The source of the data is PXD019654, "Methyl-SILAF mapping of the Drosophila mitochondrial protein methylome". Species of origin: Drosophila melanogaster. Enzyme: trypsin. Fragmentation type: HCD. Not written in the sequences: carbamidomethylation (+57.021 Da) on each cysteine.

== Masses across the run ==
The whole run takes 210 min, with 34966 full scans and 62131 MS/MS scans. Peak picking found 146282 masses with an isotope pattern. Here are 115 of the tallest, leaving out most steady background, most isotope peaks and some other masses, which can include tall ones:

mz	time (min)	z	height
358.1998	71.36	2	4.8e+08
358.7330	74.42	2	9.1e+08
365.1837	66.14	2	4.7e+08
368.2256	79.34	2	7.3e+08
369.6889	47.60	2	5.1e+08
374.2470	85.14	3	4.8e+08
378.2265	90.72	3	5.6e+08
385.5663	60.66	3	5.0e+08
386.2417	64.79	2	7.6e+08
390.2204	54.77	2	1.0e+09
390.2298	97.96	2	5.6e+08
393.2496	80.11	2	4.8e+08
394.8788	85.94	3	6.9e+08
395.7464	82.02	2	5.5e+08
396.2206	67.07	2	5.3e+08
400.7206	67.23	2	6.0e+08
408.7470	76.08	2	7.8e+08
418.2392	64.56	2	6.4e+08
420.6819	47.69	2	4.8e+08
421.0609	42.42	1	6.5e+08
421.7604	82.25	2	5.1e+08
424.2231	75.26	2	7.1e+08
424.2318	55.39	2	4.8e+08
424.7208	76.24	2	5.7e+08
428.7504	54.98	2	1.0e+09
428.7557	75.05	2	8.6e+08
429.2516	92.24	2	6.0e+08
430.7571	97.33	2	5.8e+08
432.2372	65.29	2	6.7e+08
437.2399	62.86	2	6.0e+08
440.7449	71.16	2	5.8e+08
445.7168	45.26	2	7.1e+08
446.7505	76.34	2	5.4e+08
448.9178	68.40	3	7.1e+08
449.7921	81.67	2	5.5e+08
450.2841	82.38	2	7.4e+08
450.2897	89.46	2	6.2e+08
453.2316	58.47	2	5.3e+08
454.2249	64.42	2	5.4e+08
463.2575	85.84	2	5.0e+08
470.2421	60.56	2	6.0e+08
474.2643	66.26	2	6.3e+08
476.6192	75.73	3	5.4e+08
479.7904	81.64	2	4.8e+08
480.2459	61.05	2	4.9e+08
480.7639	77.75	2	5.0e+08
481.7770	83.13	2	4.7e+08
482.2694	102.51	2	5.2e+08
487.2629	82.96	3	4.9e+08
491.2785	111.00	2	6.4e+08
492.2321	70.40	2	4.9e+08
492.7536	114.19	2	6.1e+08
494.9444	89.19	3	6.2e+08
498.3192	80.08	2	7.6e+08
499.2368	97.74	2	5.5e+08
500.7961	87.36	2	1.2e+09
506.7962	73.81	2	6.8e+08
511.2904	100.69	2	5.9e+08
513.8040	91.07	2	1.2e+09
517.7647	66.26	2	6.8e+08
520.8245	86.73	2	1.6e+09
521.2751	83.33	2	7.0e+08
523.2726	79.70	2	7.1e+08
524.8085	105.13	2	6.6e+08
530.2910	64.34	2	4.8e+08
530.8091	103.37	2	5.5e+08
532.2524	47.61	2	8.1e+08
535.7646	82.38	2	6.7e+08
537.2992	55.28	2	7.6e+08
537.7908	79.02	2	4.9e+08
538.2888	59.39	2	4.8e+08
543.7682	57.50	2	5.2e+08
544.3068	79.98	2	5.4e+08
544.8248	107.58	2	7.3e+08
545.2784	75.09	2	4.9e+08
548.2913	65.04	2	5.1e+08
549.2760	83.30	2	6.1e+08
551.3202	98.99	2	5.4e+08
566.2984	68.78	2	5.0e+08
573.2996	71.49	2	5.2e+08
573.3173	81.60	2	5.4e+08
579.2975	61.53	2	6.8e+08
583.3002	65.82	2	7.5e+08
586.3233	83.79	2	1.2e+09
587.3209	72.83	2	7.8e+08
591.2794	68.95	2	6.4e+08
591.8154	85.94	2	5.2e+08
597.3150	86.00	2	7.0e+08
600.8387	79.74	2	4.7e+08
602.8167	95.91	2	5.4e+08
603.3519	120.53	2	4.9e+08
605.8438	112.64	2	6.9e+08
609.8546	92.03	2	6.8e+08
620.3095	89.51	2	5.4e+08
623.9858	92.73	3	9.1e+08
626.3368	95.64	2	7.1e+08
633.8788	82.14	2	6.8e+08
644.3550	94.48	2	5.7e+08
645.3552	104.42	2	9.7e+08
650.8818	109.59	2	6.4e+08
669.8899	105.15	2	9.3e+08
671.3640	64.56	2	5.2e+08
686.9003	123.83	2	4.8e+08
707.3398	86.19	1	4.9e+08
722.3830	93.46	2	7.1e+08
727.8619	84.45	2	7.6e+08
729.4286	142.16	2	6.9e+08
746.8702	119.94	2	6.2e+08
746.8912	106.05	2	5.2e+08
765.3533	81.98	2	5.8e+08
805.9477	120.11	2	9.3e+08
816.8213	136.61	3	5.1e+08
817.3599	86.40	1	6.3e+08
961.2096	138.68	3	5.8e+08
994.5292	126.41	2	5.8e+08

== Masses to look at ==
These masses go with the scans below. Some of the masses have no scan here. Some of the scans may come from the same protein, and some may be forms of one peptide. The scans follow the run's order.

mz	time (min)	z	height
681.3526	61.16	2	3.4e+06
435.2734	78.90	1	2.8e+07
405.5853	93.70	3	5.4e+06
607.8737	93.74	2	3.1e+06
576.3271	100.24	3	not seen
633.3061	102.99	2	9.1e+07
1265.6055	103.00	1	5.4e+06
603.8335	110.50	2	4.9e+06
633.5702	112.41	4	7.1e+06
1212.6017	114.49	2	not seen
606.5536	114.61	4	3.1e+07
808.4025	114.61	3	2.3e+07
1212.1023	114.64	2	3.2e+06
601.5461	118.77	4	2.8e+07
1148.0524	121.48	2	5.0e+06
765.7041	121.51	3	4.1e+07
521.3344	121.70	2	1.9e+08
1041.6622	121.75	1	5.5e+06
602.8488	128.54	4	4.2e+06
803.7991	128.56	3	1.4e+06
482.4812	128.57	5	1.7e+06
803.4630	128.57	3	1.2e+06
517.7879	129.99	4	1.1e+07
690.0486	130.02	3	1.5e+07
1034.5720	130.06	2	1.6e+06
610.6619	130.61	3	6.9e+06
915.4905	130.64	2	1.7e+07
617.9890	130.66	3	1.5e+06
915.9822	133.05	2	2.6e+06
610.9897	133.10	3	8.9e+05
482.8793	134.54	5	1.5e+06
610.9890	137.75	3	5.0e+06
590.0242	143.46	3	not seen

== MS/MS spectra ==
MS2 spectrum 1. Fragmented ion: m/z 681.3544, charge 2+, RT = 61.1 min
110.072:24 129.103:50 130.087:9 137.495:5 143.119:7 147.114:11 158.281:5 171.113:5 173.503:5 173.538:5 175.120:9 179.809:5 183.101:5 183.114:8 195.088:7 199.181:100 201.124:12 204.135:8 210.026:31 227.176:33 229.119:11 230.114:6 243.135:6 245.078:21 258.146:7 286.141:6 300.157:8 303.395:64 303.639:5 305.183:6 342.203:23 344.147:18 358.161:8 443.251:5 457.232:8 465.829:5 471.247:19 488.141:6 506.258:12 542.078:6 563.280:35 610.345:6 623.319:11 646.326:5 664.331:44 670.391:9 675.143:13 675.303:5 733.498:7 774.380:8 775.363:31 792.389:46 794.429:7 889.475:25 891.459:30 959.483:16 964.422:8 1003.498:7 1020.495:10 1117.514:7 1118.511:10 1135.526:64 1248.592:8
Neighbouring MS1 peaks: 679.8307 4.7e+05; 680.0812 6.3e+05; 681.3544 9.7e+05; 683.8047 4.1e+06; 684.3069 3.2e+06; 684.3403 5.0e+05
Annotation: {"147.114": "y1", "204.135": "y2", "305.183": "y3", "506.258": "y6", "563.280": "y7", "664.331": "y8", "792.389": "y9", "891.459": "y10", "1020.495": "y11", "1135.526": "y12", "227.176": "b2", "342.203": "b3", "471.247": "b4", "129.103": "y1-H2O", "130.087": "y1-NH3", "646.326": "y8-H2O", "774.380": "y9-H2O", "775.363": "y9-NH3", "1117.514": "y12-H2O", "1118.511": "y12-NH3", "199.181": "a2", "443.251": "a4", "201.124": "int(ID-CO)", "229.119": "int(ID)", "230.114": "int(QT)", "245.078": "int(DE)", "344.147": "int(DEV)", "358.161": "int(IDE)", "457.232": "int(IDEV)"}
Peptide call: LIDEVQTGGGSTGK, probability 0.99

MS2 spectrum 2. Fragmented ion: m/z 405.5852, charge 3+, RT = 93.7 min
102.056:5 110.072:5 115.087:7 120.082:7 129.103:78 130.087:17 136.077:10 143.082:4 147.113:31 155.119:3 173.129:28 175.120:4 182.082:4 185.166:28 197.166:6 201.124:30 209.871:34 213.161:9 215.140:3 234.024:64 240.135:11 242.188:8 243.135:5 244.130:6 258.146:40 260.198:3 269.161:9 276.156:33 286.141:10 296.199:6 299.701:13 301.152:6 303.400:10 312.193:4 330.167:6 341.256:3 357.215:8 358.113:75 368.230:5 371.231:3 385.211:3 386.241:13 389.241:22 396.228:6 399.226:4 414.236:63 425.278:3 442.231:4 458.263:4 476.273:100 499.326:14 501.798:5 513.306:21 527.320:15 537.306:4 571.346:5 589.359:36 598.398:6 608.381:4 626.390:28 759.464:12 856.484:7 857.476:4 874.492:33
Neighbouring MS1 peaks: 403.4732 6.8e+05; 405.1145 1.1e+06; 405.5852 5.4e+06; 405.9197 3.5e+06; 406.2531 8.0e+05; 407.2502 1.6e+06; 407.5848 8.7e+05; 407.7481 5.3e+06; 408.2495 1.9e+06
Annotation: {"147.113": "y1", "276.156": "y2", "389.241": "y3", "476.273": "y4", "589.359": "y5", "759.464": "y7", "874.492": "y8", "501.798": "y9^2+", "213.161": "b2", "341.256": "b3", "513.306": "b5", "626.390": "b6", "129.103": "y1-H2O", "130.087": "y1-NH3", "258.146": "y2-H2O", "371.231": "y3-H2O", "458.263": "y4-H2O", "571.346": "y5-H2O", "856.484": "y8-H2O", "608.381": "b6-H2O", "185.166": "a2", "598.398": "a6", "173.129": "int(LS-CO)", "201.124": "int(LS)", "215.140": "int(LE-CO)", "242.188": "int(LK)", "243.135": "int(LE)", "244.130": "int(KN[+0.9840])", "286.141": "int(N[+0.9840]GL)", "301.152": "int(KN[+0.9840]G)", "330.167": "int(SLE)", "357.215": "int(LKN[+0.9840])", "399.226": "int(N[+0.9840]GLL)", "414.236": "int(LKN[+0.9840]G)", "102.056": "Imm-E"}
Peptide call: VLKN[+0.9840]GLLSLEK, probability 0.99

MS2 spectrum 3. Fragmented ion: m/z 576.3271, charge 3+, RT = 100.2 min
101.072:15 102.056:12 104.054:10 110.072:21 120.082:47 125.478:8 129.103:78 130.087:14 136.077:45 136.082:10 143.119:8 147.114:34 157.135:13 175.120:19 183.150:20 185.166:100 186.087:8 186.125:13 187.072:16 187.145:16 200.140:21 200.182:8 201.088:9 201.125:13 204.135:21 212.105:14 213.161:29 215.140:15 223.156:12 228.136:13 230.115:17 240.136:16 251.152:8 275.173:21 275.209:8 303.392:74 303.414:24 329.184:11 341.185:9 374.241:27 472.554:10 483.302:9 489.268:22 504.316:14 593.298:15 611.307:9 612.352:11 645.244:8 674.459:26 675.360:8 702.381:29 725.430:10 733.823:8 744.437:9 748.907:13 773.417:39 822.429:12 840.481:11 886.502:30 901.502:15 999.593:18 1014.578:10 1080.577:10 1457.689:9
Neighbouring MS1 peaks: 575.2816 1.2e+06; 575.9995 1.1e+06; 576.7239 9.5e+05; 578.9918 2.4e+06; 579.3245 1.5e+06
Annotation: {"147.114": "y1", "204.135": "y2", "275.173": "y3", "374.241": "y4", "489.268": "y5", "702.381": "y7", "773.417": "y8", "886.502": "y9", "999.593": "y10", "213.161": "b2", "129.103": "y1-H2O", "130.087": "y1-NH3", "186.125": "y2-H2O", "748.907": "y14-H2O^2+", "185.166": "a2", "228.136": "int(VAG)", "102.056": "Imm-E"}
Peptide call: VIQ[+0.9840]EEKLLANVDVAGK, probability 0.50 / VIQEEKLLANVDVAGK picked at isotope +1, probability 0.40

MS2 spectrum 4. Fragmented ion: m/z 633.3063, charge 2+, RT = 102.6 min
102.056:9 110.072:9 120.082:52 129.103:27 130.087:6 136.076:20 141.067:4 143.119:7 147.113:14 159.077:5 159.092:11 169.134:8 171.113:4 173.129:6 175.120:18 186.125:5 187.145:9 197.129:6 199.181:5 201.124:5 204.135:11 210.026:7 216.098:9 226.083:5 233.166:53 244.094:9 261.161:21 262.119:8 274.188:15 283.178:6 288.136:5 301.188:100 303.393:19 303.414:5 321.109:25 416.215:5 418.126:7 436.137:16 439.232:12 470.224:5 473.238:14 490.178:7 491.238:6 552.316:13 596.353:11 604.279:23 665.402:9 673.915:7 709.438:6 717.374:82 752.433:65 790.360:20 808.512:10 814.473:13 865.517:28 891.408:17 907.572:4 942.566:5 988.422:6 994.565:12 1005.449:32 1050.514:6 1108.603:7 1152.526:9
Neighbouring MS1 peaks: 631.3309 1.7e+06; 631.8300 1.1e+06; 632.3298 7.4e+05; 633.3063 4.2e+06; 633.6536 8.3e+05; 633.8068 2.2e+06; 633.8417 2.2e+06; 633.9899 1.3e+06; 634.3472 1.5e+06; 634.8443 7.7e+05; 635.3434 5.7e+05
Annotation: {"147.113": "y1", "204.135": "y2", "301.188": "y3", "416.215": "y4", "473.238": "y5", "604.279": "y6", "790.360": "y7", "891.408": "y8", "1005.449": "y9", "1152.526": "y10", "261.161": "b2", "129.103": "y1-H2O", "130.087": "y1-NH3", "186.125": "y2-H2O", "283.178": "y3-H2O", "988.422": "y9-NH3", "233.166": "a2", "490.178": "int(WMGD)", "120.082": "Imm-F", "159.092": "Imm-W"}
Peptide call: IFNTWMGDPGK, probability 0.99

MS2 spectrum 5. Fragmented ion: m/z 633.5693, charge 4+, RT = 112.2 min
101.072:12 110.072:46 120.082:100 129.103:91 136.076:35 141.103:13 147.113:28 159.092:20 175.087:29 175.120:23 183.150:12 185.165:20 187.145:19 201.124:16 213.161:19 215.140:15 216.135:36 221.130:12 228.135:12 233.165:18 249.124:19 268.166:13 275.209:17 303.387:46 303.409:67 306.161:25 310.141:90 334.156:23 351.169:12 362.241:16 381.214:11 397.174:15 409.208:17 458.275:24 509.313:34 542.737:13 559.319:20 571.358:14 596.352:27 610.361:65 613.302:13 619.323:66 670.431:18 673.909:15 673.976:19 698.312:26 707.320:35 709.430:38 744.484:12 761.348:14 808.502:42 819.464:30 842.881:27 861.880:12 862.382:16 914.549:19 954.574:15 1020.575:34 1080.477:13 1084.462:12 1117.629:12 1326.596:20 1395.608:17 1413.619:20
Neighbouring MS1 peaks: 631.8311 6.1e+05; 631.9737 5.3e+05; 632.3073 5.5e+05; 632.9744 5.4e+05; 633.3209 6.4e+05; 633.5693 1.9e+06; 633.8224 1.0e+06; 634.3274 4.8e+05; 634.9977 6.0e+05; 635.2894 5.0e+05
Annotation: {"147.113": "y1", "275.209": "y2", "362.241": "y3", "509.313": "y4", "610.361": "y5", "709.430": "y6", "808.502": "y7", "1020.575": "y9", "1117.629": "y10", "559.319": "y10^2+", "334.156": "b2", "1084.462": "b8", "542.737": "b8^2+", "1326.596": "b10", "1413.619": "b11", "707.320": "b11^2+", "861.880": "b14^2+", "129.103": "y1-H2O", "1395.608": "b11-H2O", "698.312": "b11-H2O^2+", "306.161": "a2", "310.141": "int(PPD)", "397.174": "int(SPPD)", "409.208": "int(PPDV)", "110.072": "Imm-H", "120.082": "Imm-F", "159.092": "Imm-W", "862.382": "b14^2+ isotope"}
Peptide call: FWAHEHFELESPPDVVTFSKK picked at isotope +1, probability 0.99

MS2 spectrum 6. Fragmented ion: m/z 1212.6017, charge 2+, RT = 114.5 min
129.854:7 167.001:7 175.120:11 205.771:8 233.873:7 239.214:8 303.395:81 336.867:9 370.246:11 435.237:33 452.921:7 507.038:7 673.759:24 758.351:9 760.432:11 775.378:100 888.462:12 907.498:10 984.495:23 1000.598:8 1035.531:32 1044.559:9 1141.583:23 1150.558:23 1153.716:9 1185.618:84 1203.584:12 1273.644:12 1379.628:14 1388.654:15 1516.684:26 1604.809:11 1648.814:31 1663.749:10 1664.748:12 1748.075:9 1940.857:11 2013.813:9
Annotation: {"175.120": "y1", "435.237": "y3", "775.378": "y6", "888.462": "y7", "1035.531": "y8", "1150.558": "y9", "1379.628": "y11", "1516.684": "y12", "1663.749": "y13", "1940.857": "y16", "370.246": "b3", "760.432": "b7", "907.498": "b8", "1044.559": "b9", "1273.644": "b11", "1388.654": "b12", "1648.814": "b14", "758.351": "y6-NH3", "1141.583": "b10-NH3", "1203.584": "prec-NH3^2+", "1664.748": "y13 isotope"}
Peptide call: KLQLGGYFHNDDFIPNEPYR picked at isotope +1, probability 0.99

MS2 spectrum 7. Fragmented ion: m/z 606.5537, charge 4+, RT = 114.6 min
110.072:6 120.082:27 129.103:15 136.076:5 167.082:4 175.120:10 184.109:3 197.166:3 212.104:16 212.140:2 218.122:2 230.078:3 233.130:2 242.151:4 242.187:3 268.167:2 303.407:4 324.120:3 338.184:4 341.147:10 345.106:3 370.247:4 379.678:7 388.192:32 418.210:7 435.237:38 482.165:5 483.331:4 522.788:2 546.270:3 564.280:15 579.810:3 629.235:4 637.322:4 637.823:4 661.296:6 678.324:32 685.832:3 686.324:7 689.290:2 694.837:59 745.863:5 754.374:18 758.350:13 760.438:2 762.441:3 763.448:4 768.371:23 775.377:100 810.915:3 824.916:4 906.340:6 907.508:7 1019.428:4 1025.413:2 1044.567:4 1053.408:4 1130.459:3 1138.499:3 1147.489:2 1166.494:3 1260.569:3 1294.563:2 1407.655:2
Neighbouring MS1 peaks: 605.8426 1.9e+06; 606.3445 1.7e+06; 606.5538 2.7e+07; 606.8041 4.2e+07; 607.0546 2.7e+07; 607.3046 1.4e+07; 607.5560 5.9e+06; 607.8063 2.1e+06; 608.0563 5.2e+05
Annotation: {"175.120": "y1", "338.184": "y2", "435.237": "y3", "218.122": "y3^2+", "564.280": "y4", "678.324": "y5", "775.377": "y6", "388.192": "y6^2+", "242.187": "b2", "370.247": "b3", "483.331": "b4", "760.438": "b7", "907.508": "b8", "1044.567": "b9", "522.788": "b9^2+", "579.810": "b10^2+", "637.322": "b11^2+", "694.837": "b12^2+", "768.371": "b13^2+", "824.916": "b14^2+", "418.210": "y3-NH3", "546.270": "y4-H2O", "661.296": "y5-NH3", "758.350": "y6-NH3", "379.678": "y6-NH3^2+", "685.832": "b12-H2O^2+", "686.324": "b12-NH3^2+", "184.109": "int(PN-CO)", "212.104": "int(PN)", "230.078": "int(ND)", "242.151": "int(LQ)", "341.147": "int(PNE)", "345.106": "int(NDD)", "482.165": "int(HNDD)", "110.072": "Imm-H", "120.082": "Imm-F", "136.076": "Imm-Y", "637.823": "b11^2+ isotope"}
Peptide call: KLQLGGYFHNDDFIPNEPYR, probability 0.99

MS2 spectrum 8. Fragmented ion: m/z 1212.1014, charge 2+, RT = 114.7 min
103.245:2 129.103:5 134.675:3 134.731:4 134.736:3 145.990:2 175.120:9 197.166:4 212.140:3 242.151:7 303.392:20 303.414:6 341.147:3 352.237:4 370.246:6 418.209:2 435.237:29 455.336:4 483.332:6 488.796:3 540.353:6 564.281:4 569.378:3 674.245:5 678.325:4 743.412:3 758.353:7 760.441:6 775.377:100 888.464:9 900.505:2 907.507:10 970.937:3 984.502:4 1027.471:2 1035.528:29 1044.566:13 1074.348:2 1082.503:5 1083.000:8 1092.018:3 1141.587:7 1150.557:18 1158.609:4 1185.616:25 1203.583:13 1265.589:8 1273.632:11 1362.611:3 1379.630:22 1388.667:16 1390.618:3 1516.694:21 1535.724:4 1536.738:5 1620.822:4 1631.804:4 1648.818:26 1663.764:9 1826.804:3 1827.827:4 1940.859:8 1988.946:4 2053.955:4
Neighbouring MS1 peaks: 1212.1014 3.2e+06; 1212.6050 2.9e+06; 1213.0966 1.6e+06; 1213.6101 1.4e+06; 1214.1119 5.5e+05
Same neutral mass as scan 7, at another charge and at about the same time. Recurring here: scan 7's b7, b8, b9, y1, y3, y4, y5 and y6.
Annotation: {"175.120": "y1", "435.237": "y3", "564.281": "y4", "678.325": "y5", "775.377": "y6", "888.464": "y7", "1035.528": "y8", "1150.557": "y9", "1265.589": "y10", "1379.630": "y11", "1516.694": "y12", "1663.764": "y13", "1826.804": "y14", "1940.859": "y16", "970.937": "y16^2+", "2053.955": "y17", "1027.471": "y17^2+", "370.246": "b3", "483.332": "b4", "540.353": "b5", "760.441": "b7", "907.507": "b8", "1044.566": "b9", "1158.609": "b10", "1273.632": "b11", "1388.667": "b12", "1535.724": "b13", "1648.818": "b14", "1988.946": "b17", "418.209": "y3-NH3", "758.353": "y6-NH3", "1362.611": "y11-NH3", "1082.503": "y18-H2O^2+", "1083.000": "y18-NH3^2+", "352.237": "b3-H2O", "743.412": "b7-NH3", "1141.587": "b10-NH3", "1631.804": "b14-NH3", "455.336": "a4", "1620.822": "a14", "1203.583": "prec-NH3^2+", "242.151": "int(LQ)", "341.147": "int(PNE)", "1536.738": "b13 isotope"}
Peptide call: KLQLGGYFHNDDFIPNEPYR, probability 0.99

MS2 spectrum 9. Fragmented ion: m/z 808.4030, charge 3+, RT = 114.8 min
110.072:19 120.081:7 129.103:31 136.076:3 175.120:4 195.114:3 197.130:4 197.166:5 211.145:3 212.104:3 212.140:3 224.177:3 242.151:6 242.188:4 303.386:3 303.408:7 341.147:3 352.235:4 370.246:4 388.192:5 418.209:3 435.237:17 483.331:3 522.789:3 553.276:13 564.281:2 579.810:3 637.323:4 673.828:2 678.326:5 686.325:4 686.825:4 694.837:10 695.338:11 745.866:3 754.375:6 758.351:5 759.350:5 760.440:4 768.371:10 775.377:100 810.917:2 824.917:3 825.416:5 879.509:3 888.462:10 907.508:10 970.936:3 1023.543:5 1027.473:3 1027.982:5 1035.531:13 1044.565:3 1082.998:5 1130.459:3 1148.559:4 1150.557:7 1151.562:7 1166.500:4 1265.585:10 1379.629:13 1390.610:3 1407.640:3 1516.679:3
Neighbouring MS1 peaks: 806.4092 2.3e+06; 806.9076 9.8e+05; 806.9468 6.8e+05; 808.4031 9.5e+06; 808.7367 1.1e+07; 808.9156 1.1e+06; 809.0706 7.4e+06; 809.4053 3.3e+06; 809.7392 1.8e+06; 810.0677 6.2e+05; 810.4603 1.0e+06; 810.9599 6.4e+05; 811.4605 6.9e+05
Same neutral mass as scan 8, at another charge and at about the same time. The peaks in common include scan 8's y7, y8, y9, y10, y11, y12, y16^2+ and y17^2+.
Annotation: {"175.120": "y1", "435.237": "y3", "564.281": "y4", "678.326": "y5", "775.377": "y6", "388.192": "y6^2+", "888.462": "y7", "1035.531": "y8", "1150.557": "y9", "1265.585": "y10", "1379.629": "y11", "1516.679": "y12", "970.936": "y16^2+", "1027.473": "y17^2+", "242.188": "b2", "370.246": "b3", "483.331": "b4", "760.440": "b7", "907.508": "b8", "1044.565": "b9", "522.789": "b9^2+", "579.810": "b10^2+", "637.323": "b11^2+", "694.837": "b12^2+", "768.371": "b13^2+", "824.917": "b14^2+", "418.209": "y3-NH3", "758.351": "y6-NH3", "1082.998": "y18-NH3^2+", "224.177": "b2-H2O", "352.235": "b3-H2O", "686.325": "b12-NH3^2+", "879.509": "a8", "211.145": "int(IP)", "212.104": "int(PN)", "242.151": "int(LQ)", "341.147": "int(PNE)", "110.072": "Imm-H", "120.081": "Imm-F", "136.076": "Imm-Y", "686.825": "b12-NH3^2+ isotope", "695.338": "b12^2+ isotope", "825.416": "b14^2+ isotope", "1027.982": "y17^2+ isotope", "1151.562": "y9 isotope"}
Peptide call: KLQLGGYFHNDDFIPNEPYR, probability 0.99

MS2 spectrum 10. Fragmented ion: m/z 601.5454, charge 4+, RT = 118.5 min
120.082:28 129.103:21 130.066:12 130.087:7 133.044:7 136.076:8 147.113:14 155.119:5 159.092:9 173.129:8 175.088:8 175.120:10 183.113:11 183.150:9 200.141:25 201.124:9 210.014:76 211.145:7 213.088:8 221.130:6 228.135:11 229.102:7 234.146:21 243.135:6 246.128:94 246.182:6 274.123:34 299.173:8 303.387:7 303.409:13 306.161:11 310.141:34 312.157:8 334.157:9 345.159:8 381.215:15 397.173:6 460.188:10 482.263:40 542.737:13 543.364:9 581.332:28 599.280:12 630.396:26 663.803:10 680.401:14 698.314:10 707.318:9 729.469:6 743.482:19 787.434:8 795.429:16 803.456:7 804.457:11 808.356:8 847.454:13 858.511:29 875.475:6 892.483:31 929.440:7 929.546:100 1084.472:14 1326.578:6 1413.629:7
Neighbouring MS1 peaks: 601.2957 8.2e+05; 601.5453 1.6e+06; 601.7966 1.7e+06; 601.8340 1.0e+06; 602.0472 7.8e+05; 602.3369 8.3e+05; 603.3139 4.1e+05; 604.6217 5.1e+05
Annotation: {"147.113": "y1", "234.146": "y2", "381.215": "y3", "482.263": "y4", "581.332": "y5", "680.401": "y6", "795.429": "y7", "892.483": "y8", "334.157": "b2", "808.356": "b6", "1084.472": "b8", "542.737": "b8^2+", "599.280": "b9^2+", "663.803": "b10^2+", "1413.629": "b11", "707.318": "b11^2+", "129.103": "y1-H2O", "130.087": "y1-NH3", "698.314": "b11-H2O^2+", "306.161": "a2", "310.141": "int(PPD)", "312.157": "int(PDV)", "397.173": "int(SPPD)", "120.082": "Imm-F", "159.092": "Imm-W"}
Peptide call: FWAHEHFELESPPDVVTFSK picked at isotope +1, probability 0.99

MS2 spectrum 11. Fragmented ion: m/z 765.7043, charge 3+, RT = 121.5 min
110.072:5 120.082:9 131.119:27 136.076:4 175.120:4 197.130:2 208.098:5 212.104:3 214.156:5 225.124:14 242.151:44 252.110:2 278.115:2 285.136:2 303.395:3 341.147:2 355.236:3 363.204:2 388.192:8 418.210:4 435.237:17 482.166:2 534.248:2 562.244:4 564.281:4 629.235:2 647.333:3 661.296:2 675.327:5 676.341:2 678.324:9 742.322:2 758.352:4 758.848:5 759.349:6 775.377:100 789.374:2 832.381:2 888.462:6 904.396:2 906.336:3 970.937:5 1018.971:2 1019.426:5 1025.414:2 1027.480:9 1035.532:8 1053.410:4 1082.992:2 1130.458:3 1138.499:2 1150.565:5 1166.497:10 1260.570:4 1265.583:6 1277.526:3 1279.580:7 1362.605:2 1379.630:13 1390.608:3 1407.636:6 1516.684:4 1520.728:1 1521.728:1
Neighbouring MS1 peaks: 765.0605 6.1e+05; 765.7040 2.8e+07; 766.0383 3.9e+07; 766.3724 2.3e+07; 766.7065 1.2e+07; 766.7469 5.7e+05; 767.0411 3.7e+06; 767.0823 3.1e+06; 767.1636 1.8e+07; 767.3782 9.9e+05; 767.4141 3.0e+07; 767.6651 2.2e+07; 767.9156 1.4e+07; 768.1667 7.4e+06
Against scan 7, the neutral mass is about 128.09 Da lighter. Recurring here: that scan's y1, y3, y4, y5, y6 and y6^2+. Shifted by that mass: that scan's b3 to 242.151 (b2 here), b4 to 355.236 (b3 here).
Annotation: {"175.120": "y1", "435.237": "y3", "564.281": "y4", "678.324": "y5", "775.377": "y6", "388.192": "y6^2+", "888.462": "y7", "1035.532": "y8", "1150.565": "y9", "1265.583": "y10", "1379.630": "y11", "1516.684": "y12", "758.848": "y12^2+", "832.381": "y13^2+", "970.937": "y16^2+", "1027.480": "y17^2+", "242.151": "b2", "355.236": "b3", "1260.570": "b11", "1407.636": "b12", "1520.728": "b13", "418.210": "y3-NH3", "661.296": "y5-NH3", "758.352": "y6-NH3", "1362.605": "y11-NH3", "1018.971": "y17-NH3^2+", "1082.992": "y18-NH3^2+", "225.124": "b2-NH3", "1390.608": "b12-NH3", "214.156": "a2", "212.104": "int(PN)", "252.110": "int(HN)", "278.115": "int(GGY)", "285.136": "int(FH)", "341.147": "int(PNE)", "482.166": "int(HNDD)", "562.244": "int(YFHN)", "110.072": "Imm-H", "120.082": "Imm-F", "136.076": "Imm-Y", "759.349": "y12^2+ isotope", "1521.728": "b13 isotope"}
Peptide call: LQLGGYFHNDDFIPNEPYR, probability 0.99

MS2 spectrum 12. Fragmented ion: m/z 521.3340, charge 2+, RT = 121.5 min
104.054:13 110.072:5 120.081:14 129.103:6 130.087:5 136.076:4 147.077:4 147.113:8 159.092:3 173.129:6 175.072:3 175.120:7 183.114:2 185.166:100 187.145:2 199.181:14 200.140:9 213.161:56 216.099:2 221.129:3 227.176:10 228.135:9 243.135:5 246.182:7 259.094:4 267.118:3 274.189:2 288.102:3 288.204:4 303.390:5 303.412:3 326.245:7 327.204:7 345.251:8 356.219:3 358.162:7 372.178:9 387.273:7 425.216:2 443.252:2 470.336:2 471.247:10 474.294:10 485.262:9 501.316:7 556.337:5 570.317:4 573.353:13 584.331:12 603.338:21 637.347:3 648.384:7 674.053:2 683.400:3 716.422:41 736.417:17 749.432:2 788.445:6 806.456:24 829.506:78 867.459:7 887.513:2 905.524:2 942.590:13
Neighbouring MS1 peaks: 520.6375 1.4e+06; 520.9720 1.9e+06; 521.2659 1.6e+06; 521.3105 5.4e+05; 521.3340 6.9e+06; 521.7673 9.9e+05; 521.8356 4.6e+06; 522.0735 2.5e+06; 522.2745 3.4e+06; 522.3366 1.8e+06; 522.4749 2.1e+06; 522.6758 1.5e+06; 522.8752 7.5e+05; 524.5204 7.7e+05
Annotation: {"147.113": "y1", "246.182": "y2", "345.251": "y3", "474.294": "y4", "603.338": "y5", "716.422": "y6", "829.506": "y7", "942.590": "y8", "213.161": "b2", "326.245": "b3", "129.103": "y1-H2O", "130.087": "y1-NH3", "185.166": "a2", "199.181": "int(LL-CO)", "227.176": "int(LL)", "243.135": "int(LE)", "259.094": "int(EE)", "356.219": "int(LLE)", "358.162": "int(EEV)", "372.178": "int(LEE)", "471.247": "int(LEEV)", "485.262": "int(LLEE)"}
Peptide call: VLLLEEVVK, probability 0.99
Further peaks fit a co-eluting peptide: VININTVGTFNVIR (3+, m/z 520.64): y1 175.120, y2 288.204, b3 327.204, y3 387.273, y4 501.316, y5 648.384, y6 749.432, y7 806.456, y8 905.524

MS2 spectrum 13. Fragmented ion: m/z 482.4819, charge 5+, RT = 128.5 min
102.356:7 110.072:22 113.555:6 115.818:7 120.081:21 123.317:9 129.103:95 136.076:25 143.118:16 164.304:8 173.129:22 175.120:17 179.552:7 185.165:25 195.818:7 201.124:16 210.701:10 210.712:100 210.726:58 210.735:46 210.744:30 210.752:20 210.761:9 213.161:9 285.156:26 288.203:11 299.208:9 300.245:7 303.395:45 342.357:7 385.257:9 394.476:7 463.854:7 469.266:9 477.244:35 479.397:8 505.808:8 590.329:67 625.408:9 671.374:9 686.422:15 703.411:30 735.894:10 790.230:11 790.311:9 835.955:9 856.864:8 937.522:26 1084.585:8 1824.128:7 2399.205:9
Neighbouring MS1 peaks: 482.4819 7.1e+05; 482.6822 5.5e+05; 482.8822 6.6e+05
Annotation: {"175.120": "y1", "477.244": "y4", "590.329": "y5", "703.411": "y6", "937.522": "y8", "469.266": "y8^2+", "1084.585": "y9", "671.374": "y11^2+", "735.894": "y12^2+", "835.955": "y14^2+", "213.161": "b2", "625.408": "b6", "185.165": "a2", "285.156": "int(NGL)", "110.072": "Imm-H", "120.081": "Imm-F"}
Peptide call: VLKNGLLSLEKEFPHILNSTR, probability 0.99

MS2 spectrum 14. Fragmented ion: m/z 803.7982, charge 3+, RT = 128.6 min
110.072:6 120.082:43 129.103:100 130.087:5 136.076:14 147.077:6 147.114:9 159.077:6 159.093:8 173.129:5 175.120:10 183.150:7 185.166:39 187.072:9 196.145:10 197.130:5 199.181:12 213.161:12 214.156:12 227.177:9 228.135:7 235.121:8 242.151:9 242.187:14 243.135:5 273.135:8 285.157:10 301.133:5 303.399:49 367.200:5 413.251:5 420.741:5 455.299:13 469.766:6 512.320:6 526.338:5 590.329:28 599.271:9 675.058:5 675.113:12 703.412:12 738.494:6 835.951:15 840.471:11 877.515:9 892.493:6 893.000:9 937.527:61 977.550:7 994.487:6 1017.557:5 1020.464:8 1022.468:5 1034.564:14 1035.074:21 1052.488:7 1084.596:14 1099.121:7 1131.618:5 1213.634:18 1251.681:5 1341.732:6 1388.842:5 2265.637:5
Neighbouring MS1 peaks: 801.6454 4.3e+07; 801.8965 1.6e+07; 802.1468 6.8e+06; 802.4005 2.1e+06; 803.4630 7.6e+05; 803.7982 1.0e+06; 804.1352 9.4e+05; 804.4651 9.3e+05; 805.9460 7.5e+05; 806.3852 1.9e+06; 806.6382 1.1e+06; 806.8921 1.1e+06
Annotation: {"175.120": "y1", "590.329": "y5", "703.412": "y6", "840.471": "y7", "420.741": "y7^2+", "937.527": "y8", "1084.596": "y9", "1213.634": "y10", "1341.732": "y11", "835.951": "y14^2+", "892.493": "y15^2+", "977.550": "y17^2+", "1034.564": "y18^2+", "213.161": "b2", "455.299": "b4", "512.320": "b5", "738.494": "b7", "185.166": "a2", "199.181": "int(LL-CO)", "227.177": "int(LL)", "228.135": "int(LN)", "235.121": "int(PH)", "242.187": "int(LK)", "243.135": "int(LE)", "285.157": "int(NGL)", "413.251": "int(LKNG)", "110.072": "Imm-H", "120.082": "Imm-F", "893.000": "y15^2+ isotope", "1035.074": "y18^2+ isotope"}
Peptide call: VLKNGLLSLEKEFPHILNSTR picked at isotope +1, probability 0.99

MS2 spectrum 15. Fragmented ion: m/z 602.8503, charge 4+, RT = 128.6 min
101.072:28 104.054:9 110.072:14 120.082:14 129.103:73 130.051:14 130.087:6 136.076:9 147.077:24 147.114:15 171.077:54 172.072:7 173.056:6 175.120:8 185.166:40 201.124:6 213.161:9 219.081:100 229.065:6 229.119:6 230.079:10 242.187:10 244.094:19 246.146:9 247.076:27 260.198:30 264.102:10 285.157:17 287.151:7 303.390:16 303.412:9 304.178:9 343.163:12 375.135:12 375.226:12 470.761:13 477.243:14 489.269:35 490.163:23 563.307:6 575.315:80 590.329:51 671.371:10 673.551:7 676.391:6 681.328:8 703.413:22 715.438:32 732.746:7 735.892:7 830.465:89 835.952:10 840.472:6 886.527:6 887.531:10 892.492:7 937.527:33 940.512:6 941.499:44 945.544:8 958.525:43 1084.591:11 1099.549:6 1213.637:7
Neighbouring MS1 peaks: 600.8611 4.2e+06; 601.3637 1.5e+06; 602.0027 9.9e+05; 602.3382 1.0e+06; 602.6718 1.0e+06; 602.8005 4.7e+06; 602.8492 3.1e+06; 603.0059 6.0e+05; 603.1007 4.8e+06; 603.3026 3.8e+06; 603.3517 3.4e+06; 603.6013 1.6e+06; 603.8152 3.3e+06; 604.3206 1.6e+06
The same neutral mass as scan 13, at another charge and at about the same time. Recurring here: that scan's y4, y5, y6, y8, y9, y11^2+, y12^2+ and y14^2+.
Annotation: {"175.120": "y1", "477.243": "y4", "590.329": "y5", "703.413": "y6", "840.472": "y7", "937.527": "y8", "1084.591": "y9", "1213.637": "y10", "671.371": "y11^2+", "735.892": "y12^2+", "835.952": "y14^2+", "892.492": "y15^2+", "732.746": "y19^3+", "213.161": "b2", "287.151": "y5-NH3^2+", "185.166": "a2", "285.157": "int(NGL)", "110.072": "Imm-H", "120.082": "Imm-F"}
Peptide call: VLKNGLLSLEKEFPHILNSTR, probability 0.99
Further peaks fit a co-eluting peptide: DMQDILNDLK (2+, m/z 602.80): y1 147.114, b2 247.076, y2 260.198, b3 375.135, y3 375.226, y4 489.269, b4 490.163, y6 715.438, y7 830.465, y8 958.525

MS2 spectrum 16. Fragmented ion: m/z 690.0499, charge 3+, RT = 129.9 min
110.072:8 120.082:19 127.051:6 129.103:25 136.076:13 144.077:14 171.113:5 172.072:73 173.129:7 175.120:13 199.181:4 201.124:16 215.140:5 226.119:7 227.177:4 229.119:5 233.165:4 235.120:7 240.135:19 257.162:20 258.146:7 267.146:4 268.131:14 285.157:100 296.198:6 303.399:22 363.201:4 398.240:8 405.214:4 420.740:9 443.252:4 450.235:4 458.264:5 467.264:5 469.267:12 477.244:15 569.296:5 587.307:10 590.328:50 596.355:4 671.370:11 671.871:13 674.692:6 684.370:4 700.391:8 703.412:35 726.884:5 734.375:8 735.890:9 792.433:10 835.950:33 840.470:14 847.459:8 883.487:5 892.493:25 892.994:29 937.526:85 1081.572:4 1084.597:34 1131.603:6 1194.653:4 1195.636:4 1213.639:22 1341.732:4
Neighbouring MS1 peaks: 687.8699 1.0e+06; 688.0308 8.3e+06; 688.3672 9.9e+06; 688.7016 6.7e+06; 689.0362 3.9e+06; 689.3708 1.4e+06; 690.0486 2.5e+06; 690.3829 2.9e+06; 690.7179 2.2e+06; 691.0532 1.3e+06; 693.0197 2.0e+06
Against scan 15, the neutral mass is about 340.24 Da lighter. Shared peaks include that scan's y7, y8, y9, y10, y11^2+, y12^2+, y14^2+ and y15^2+.
Annotation: {"175.120": "y1", "363.201": "y3", "477.244": "y4", "590.328": "y5", "703.412": "y6", "840.470": "y7", "420.740": "y7^2+", "937.526": "y8", "469.267": "y8^2+", "1084.597": "y9", "1213.639": "y10", "1341.732": "y11", "671.370": "y11^2+", "735.890": "y12^2+", "792.433": "y13^2+", "835.950": "y14^2+", "892.493": "y15^2+", "172.072": "b2", "285.157": "b3", "398.240": "b4", "1131.603": "b10", "1195.636": "y10-H2O", "726.884": "y12-H2O^2+", "883.487": "y15-H2O^2+", "267.146": "b3-H2O", "268.131": "b3-NH3", "467.264": "b5-H2O", "144.077": "a2", "257.162": "a3", "684.370": "prec-NH3^3+", "171.113": "int(GL)", "173.129": "int(LS-CO)", "199.181": "int(LL-CO)", "201.124": "int(LS)", "227.177": "int(LL)", "235.120": "int(PH)", "240.135": "int(EK-H2O)", "258.146": "int(EK)", "405.214": "int(KEF)", "443.252": "int(LSLE)", "458.264": "int(SLEK)", "110.072": "Imm-H", "120.082": "Imm-F", "671.871": "y11^2+ isotope", "892.994": "y15^2+ isotope"}
Peptide call: NGLLSLEKEFPHILNSTR, probability 0.99

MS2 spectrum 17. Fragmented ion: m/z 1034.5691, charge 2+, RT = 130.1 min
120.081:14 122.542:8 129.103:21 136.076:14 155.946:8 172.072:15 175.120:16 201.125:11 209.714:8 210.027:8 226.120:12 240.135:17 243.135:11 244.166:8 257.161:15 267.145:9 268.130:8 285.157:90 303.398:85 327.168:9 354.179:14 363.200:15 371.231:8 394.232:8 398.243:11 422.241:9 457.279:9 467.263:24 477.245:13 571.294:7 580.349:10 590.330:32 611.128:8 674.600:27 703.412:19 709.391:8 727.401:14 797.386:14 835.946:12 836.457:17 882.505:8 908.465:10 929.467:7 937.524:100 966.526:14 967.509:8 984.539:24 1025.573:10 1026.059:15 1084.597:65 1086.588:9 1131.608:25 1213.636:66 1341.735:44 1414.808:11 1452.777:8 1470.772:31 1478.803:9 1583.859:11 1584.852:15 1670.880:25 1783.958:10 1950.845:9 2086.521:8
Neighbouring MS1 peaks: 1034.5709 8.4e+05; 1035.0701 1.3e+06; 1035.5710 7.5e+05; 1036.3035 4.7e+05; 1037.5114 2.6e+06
Same neutral mass as scan 16, at another charge and at about the same time. Recurring here: that scan's y4, y5, y6, y8, y9, y10, y11 and y14^2+.
Annotation: {"175.120": "y1", "363.200": "y3", "477.245": "y4", "590.330": "y5", "703.412": "y6", "937.524": "y8", "1084.597": "y9", "1213.636": "y10", "1341.735": "y11", "1470.772": "y12", "1583.859": "y13", "1670.880": "y14", "835.946": "y14^2+", "1783.958": "y15", "172.072": "b2", "285.157": "b3", "398.243": "b4", "727.401": "b7", "984.539": "b9", "1131.608": "b10", "1478.803": "b13", "1452.777": "y12-H2O", "267.145": "b3-H2O", "268.130": "b3-NH3", "467.263": "b5-H2O", "580.349": "b6-H2O", "709.391": "b7-H2O", "966.526": "b9-H2O", "967.509": "b9-NH3", "257.161": "a3", "1025.573": "prec-H2O^2+", "1026.059": "prec-NH3^2+", "201.125": "int(LS)", "243.135": "int(LE)", "371.231": "int(LEK)", "120.081": "Imm-F", "1584.852": "y13 isotope"}
Peptide call: NGLLSLEKEFPHILNSTR, probability 0.99

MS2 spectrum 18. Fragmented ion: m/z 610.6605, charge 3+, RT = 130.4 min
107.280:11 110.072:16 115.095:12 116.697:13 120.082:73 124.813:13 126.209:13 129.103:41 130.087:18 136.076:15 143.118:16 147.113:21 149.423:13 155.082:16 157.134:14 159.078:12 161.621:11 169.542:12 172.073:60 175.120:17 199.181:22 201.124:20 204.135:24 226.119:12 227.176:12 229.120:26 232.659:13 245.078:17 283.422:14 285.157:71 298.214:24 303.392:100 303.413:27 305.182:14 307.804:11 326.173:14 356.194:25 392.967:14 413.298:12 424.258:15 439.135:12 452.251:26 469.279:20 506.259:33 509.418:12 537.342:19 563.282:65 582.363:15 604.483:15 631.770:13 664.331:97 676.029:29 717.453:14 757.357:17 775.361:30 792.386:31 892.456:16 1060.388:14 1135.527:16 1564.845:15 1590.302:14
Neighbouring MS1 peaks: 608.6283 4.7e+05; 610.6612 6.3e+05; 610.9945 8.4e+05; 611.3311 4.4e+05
Relative to scan 1, this peptide measures about 468.27 Da heavier. The peaks in common include scan 1's y1, y2, y3, y6, y7, y8, y9 and y12.
Annotation: {"147.113": "y1", "204.135": "y2", "305.182": "y3", "506.259": "y6", "563.282": "y7", "664.331": "y8", "792.386": "y9", "1135.527": "y12", "172.073": "b2", "285.157": "b3", "356.194": "b4", "469.279": "b5", "582.363": "b6", "129.103": "y1-H2O", "130.087": "y1-NH3", "775.361": "y9-NH3", "452.251": "b5-NH3", "298.214": "int(IAL)"}
Peptide call: NGIALLIDEVQTGGGSTGK, probability 0.99

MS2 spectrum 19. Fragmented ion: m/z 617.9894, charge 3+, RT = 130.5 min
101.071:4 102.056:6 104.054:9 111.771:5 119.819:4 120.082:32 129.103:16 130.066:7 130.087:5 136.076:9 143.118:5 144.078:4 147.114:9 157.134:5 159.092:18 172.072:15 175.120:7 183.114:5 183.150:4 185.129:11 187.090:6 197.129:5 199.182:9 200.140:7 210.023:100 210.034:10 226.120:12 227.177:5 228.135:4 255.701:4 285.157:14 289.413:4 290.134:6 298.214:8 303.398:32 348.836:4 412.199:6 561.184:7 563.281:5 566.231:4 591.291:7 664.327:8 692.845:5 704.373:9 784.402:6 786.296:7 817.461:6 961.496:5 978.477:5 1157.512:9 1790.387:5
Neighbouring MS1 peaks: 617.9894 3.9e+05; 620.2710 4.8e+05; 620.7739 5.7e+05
Annotation: {"147.114": "y1", "563.281": "y7", "664.327": "y8", "1157.512": "y12", "784.402": "y16^2+", "172.072": "b2", "285.157": "b3", "961.496": "b9", "129.103": "y1-H2O", "130.087": "y1-NH3", "144.078": "a2", "101.071": "Imm-Q", "102.056": "Imm-E"}
Peptide call: NGIALLIDEVQTGGGSTGK plus a sodium ion in place of a proton (+21.982 Da), site not determined, probability 0.40 / something else, probability 0.60

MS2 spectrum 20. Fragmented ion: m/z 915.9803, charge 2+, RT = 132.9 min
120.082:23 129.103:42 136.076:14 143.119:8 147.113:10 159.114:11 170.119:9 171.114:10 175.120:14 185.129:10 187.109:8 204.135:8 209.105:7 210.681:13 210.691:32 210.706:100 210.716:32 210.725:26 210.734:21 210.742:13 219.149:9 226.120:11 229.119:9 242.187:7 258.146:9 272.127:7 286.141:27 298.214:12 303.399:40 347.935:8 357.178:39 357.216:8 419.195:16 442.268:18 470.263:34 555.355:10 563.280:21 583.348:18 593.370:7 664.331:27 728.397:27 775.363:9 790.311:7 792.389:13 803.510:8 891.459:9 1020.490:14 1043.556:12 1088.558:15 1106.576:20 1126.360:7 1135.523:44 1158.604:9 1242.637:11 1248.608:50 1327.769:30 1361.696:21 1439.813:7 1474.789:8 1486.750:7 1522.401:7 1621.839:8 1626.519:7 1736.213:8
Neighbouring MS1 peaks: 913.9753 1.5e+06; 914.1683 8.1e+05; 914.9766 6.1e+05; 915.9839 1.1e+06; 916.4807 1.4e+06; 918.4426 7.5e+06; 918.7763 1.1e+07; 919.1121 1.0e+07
Compared with scan 18, the neutral mass is about 0.99 Da heavier. The peaks in common include that scan's y1, y2, y7, y8, y9 and y12. Moved by the same mass: scan 18's b3 to 286.141, b4 to 357.178, b5 to 470.263, b6 to 583.348.
Annotation: {"147.113": "y1", "204.135": "y2", "563.280": "y7", "664.331": "y8", "792.389": "y9", "891.459": "y10", "1020.490": "y11", "1135.523": "y12", "1248.608": "y13", "1361.696": "y14", "1474.789": "y15", "286.141": "b3", "357.178": "b4", "470.263": "b5", "583.348": "b6", "129.103": "y1-H2O", "187.109": "y2-NH3", "775.363": "y9-NH3", "258.146": "a3", "442.268": "a5", "555.355": "a6", "298.214": "int(IAL)"}
Peptide call: N[+0.9840]GIALLIDEVQTGGGSTGK, probability 0.98

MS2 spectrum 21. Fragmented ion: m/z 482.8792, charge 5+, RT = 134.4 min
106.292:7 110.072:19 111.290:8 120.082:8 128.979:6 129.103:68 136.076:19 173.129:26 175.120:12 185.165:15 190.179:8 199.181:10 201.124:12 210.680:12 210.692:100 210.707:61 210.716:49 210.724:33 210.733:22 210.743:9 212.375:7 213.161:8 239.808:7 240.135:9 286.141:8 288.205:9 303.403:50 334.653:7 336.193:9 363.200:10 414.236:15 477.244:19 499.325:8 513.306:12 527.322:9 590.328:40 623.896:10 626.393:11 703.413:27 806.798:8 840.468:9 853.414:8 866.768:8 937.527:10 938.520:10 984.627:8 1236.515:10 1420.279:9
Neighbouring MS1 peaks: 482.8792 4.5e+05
Annotation: {"175.120": "y1", "363.200": "y3", "477.244": "y4", "590.328": "y5", "703.413": "y6", "840.468": "y7", "937.527": "y8", "213.161": "b2", "513.306": "b5", "626.393": "b6", "185.165": "a2", "286.141": "int(N[+0.9840]GL)", "414.236": "int(LKN[+0.9840]G)", "110.072": "Imm-H", "120.082": "Imm-F"}
Peptide call: VLKN[+0.9840]GLLSLEKEFPHILNSTR picked at isotope +1, probability 0.90

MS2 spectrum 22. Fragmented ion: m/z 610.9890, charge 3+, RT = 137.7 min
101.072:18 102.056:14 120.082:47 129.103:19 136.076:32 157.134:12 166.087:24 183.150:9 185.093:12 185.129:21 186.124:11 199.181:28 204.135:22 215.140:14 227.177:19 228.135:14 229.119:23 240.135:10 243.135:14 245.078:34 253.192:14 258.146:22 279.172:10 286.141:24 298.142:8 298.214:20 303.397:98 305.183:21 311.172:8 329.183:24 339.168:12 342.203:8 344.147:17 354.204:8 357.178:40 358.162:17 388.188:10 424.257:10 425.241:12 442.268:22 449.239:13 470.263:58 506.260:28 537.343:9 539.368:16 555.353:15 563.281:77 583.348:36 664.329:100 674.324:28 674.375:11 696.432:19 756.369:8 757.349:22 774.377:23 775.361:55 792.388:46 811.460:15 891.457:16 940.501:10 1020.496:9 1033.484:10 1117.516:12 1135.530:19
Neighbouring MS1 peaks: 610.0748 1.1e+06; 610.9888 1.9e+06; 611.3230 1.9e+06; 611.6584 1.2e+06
The same neutral mass as scan 20, at another charge, but 5 min later. Shared peaks include scan 20's b6, y2, y7, y8, y9, y10, y11 and y12.
Annotation: {"204.135": "y2", "305.183": "y3", "449.239": "y5", "506.260": "y6", "563.281": "y7", "664.329": "y8", "792.388": "y9", "891.457": "y10", "1020.496": "y11", "1135.530": "y12", "286.141": "b3", "357.178": "b4", "470.263": "b5", "583.348": "b6", "696.432": "b7", "811.460": "b8", "940.501": "b9", "129.103": "y1-H2O", "186.124": "y2-H2O", "774.377": "y9-H2O", "775.361": "y9-NH3", "388.188": "y9-NH3^2+", "1117.516": "y12-H2O", "339.168": "b4-H2O", "258.146": "a3", "329.183": "a4", "442.268": "a5", "555.353": "a6", "157.134": "int(IA-CO)", "185.129": "int(IA)", "199.181": "int(LL-CO)", "227.177": "int(LL)", "228.135": "int(VQ)", "229.119": "int(ID)", "245.078": "int(DE)", "298.214": "int(IAL)", "342.203": "int(LID)", "344.147": "int(DEV)", "358.162": "int(IDE)", "101.072": "Imm-Q", "102.056": "Imm-E"}
Peptide call: N[+0.9840]GIALLIDEVQTGGGSTGK, probability 0.95

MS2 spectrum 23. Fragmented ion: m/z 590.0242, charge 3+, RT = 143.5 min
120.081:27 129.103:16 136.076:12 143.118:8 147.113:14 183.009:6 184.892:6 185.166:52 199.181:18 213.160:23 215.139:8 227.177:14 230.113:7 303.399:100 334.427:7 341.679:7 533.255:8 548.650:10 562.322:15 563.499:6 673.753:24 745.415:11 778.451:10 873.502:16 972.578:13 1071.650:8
Relative to scan 12, the neutral mass is about 726.40 Da heavier. Recurring here: that scan's b2 and y1. Moved by the same mass: that scan's y2 to 972.578 (y8 here), y3 to 1071.650 (y9 here).
Annotation: {"147.113": "y1", "533.255": "y4", "745.415": "y6", "873.502": "y7", "972.578": "y8", "1071.650": "y9", "778.451": "y13^2+", "213.160": "b2", "129.103": "y1-H2O", "185.166": "a2"}
Peptide call: VLLLEEVVKVIQEEK, probability 0.99

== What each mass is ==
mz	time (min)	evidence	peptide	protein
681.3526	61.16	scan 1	LIDEVQTGGGSTGK	Gabat
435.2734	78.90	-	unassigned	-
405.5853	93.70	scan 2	VLKN[+0.9840]GLLSLEK	Gabat
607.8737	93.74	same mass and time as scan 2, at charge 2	VLKN[+0.9840]GLLSLEK	Gabat
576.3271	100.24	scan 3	VIQ[+0.9840]EEKLLANVDVAGK (uncertain)	Gabat
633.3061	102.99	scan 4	IFNTWMGDPGK	Gabat
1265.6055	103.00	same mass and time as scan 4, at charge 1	IFNTWMGDPGK	Gabat
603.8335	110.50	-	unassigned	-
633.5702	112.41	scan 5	FWAHEHFELESPPDVVTFSKK picked at isotope +1	Gabat
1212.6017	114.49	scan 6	KLQLGGYFHNDDFIPNEPYR picked at isotope +1	Gabat
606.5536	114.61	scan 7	KLQLGGYFHNDDFIPNEPYR	Gabat
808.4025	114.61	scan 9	KLQLGGYFHNDDFIPNEPYR	Gabat
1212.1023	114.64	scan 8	KLQLGGYFHNDDFIPNEPYR	Gabat
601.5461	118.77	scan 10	FWAHEHFELESPPDVVTFSK picked at isotope +1	Gabat
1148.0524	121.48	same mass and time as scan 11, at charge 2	LQLGGYFHNDDFIPNEPYR	Gabat
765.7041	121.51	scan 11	LQLGGYFHNDDFIPNEPYR	Gabat
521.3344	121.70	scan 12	VLLLEEVVK	Gabat
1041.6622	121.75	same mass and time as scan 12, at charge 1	VLLLEEVVK	Gabat
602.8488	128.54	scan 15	VLKNGLLSLEKEFPHILNSTR	Gabat
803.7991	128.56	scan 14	VLKNGLLSLEKEFPHILNSTR picked at isotope +1	Gabat
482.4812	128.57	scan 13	VLKNGLLSLEKEFPHILNSTR	Gabat
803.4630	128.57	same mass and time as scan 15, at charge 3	VLKNGLLSLEKEFPHILNSTR	Gabat
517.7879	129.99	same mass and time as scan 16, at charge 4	NGLLSLEKEFPHILNSTR	Gabat
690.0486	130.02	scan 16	NGLLSLEKEFPHILNSTR	Gabat
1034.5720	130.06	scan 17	NGLLSLEKEFPHILNSTR	Gabat
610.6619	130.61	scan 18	NGIALLIDEVQTGGGSTGK	Gabat
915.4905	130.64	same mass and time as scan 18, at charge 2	NGIALLIDEVQTGGGSTGK	Gabat
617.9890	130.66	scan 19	NGIALLIDEVQTGGGSTGK and a sodium ion in place of a proton (+21.982 Da), position not fixed by the fragments (only a guess)	Gabat, if the peptide is right
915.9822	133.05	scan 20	N[+0.9840]GIALLIDEVQTGGGSTGK	Gabat
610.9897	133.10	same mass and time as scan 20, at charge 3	N[+0.9840]GIALLIDEVQTGGGSTGK	Gabat
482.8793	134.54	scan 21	VLKN[+0.9840]GLLSLEKEFPHILNSTR picked at isotope +1	Gabat
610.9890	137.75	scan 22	N[+0.9840]GIALLIDEVQTGGGSTGK	Gabat
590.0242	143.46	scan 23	VLLLEEVVKVIQEEK	Gabat

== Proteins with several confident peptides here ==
- Scans 1, 2, 3, 4, 5, 6, 7, 8, 9, 10, 11, 12, 13, 14, 15, 16, 17, 18, 20, 21, 22 and 23: 13 peptides of (S)-3-amino-2-methylpropionate transaminase (Gabat, Q8MYV0). These scans cover residues 306-421 of its 486 residues. Scan 19 may belong here too.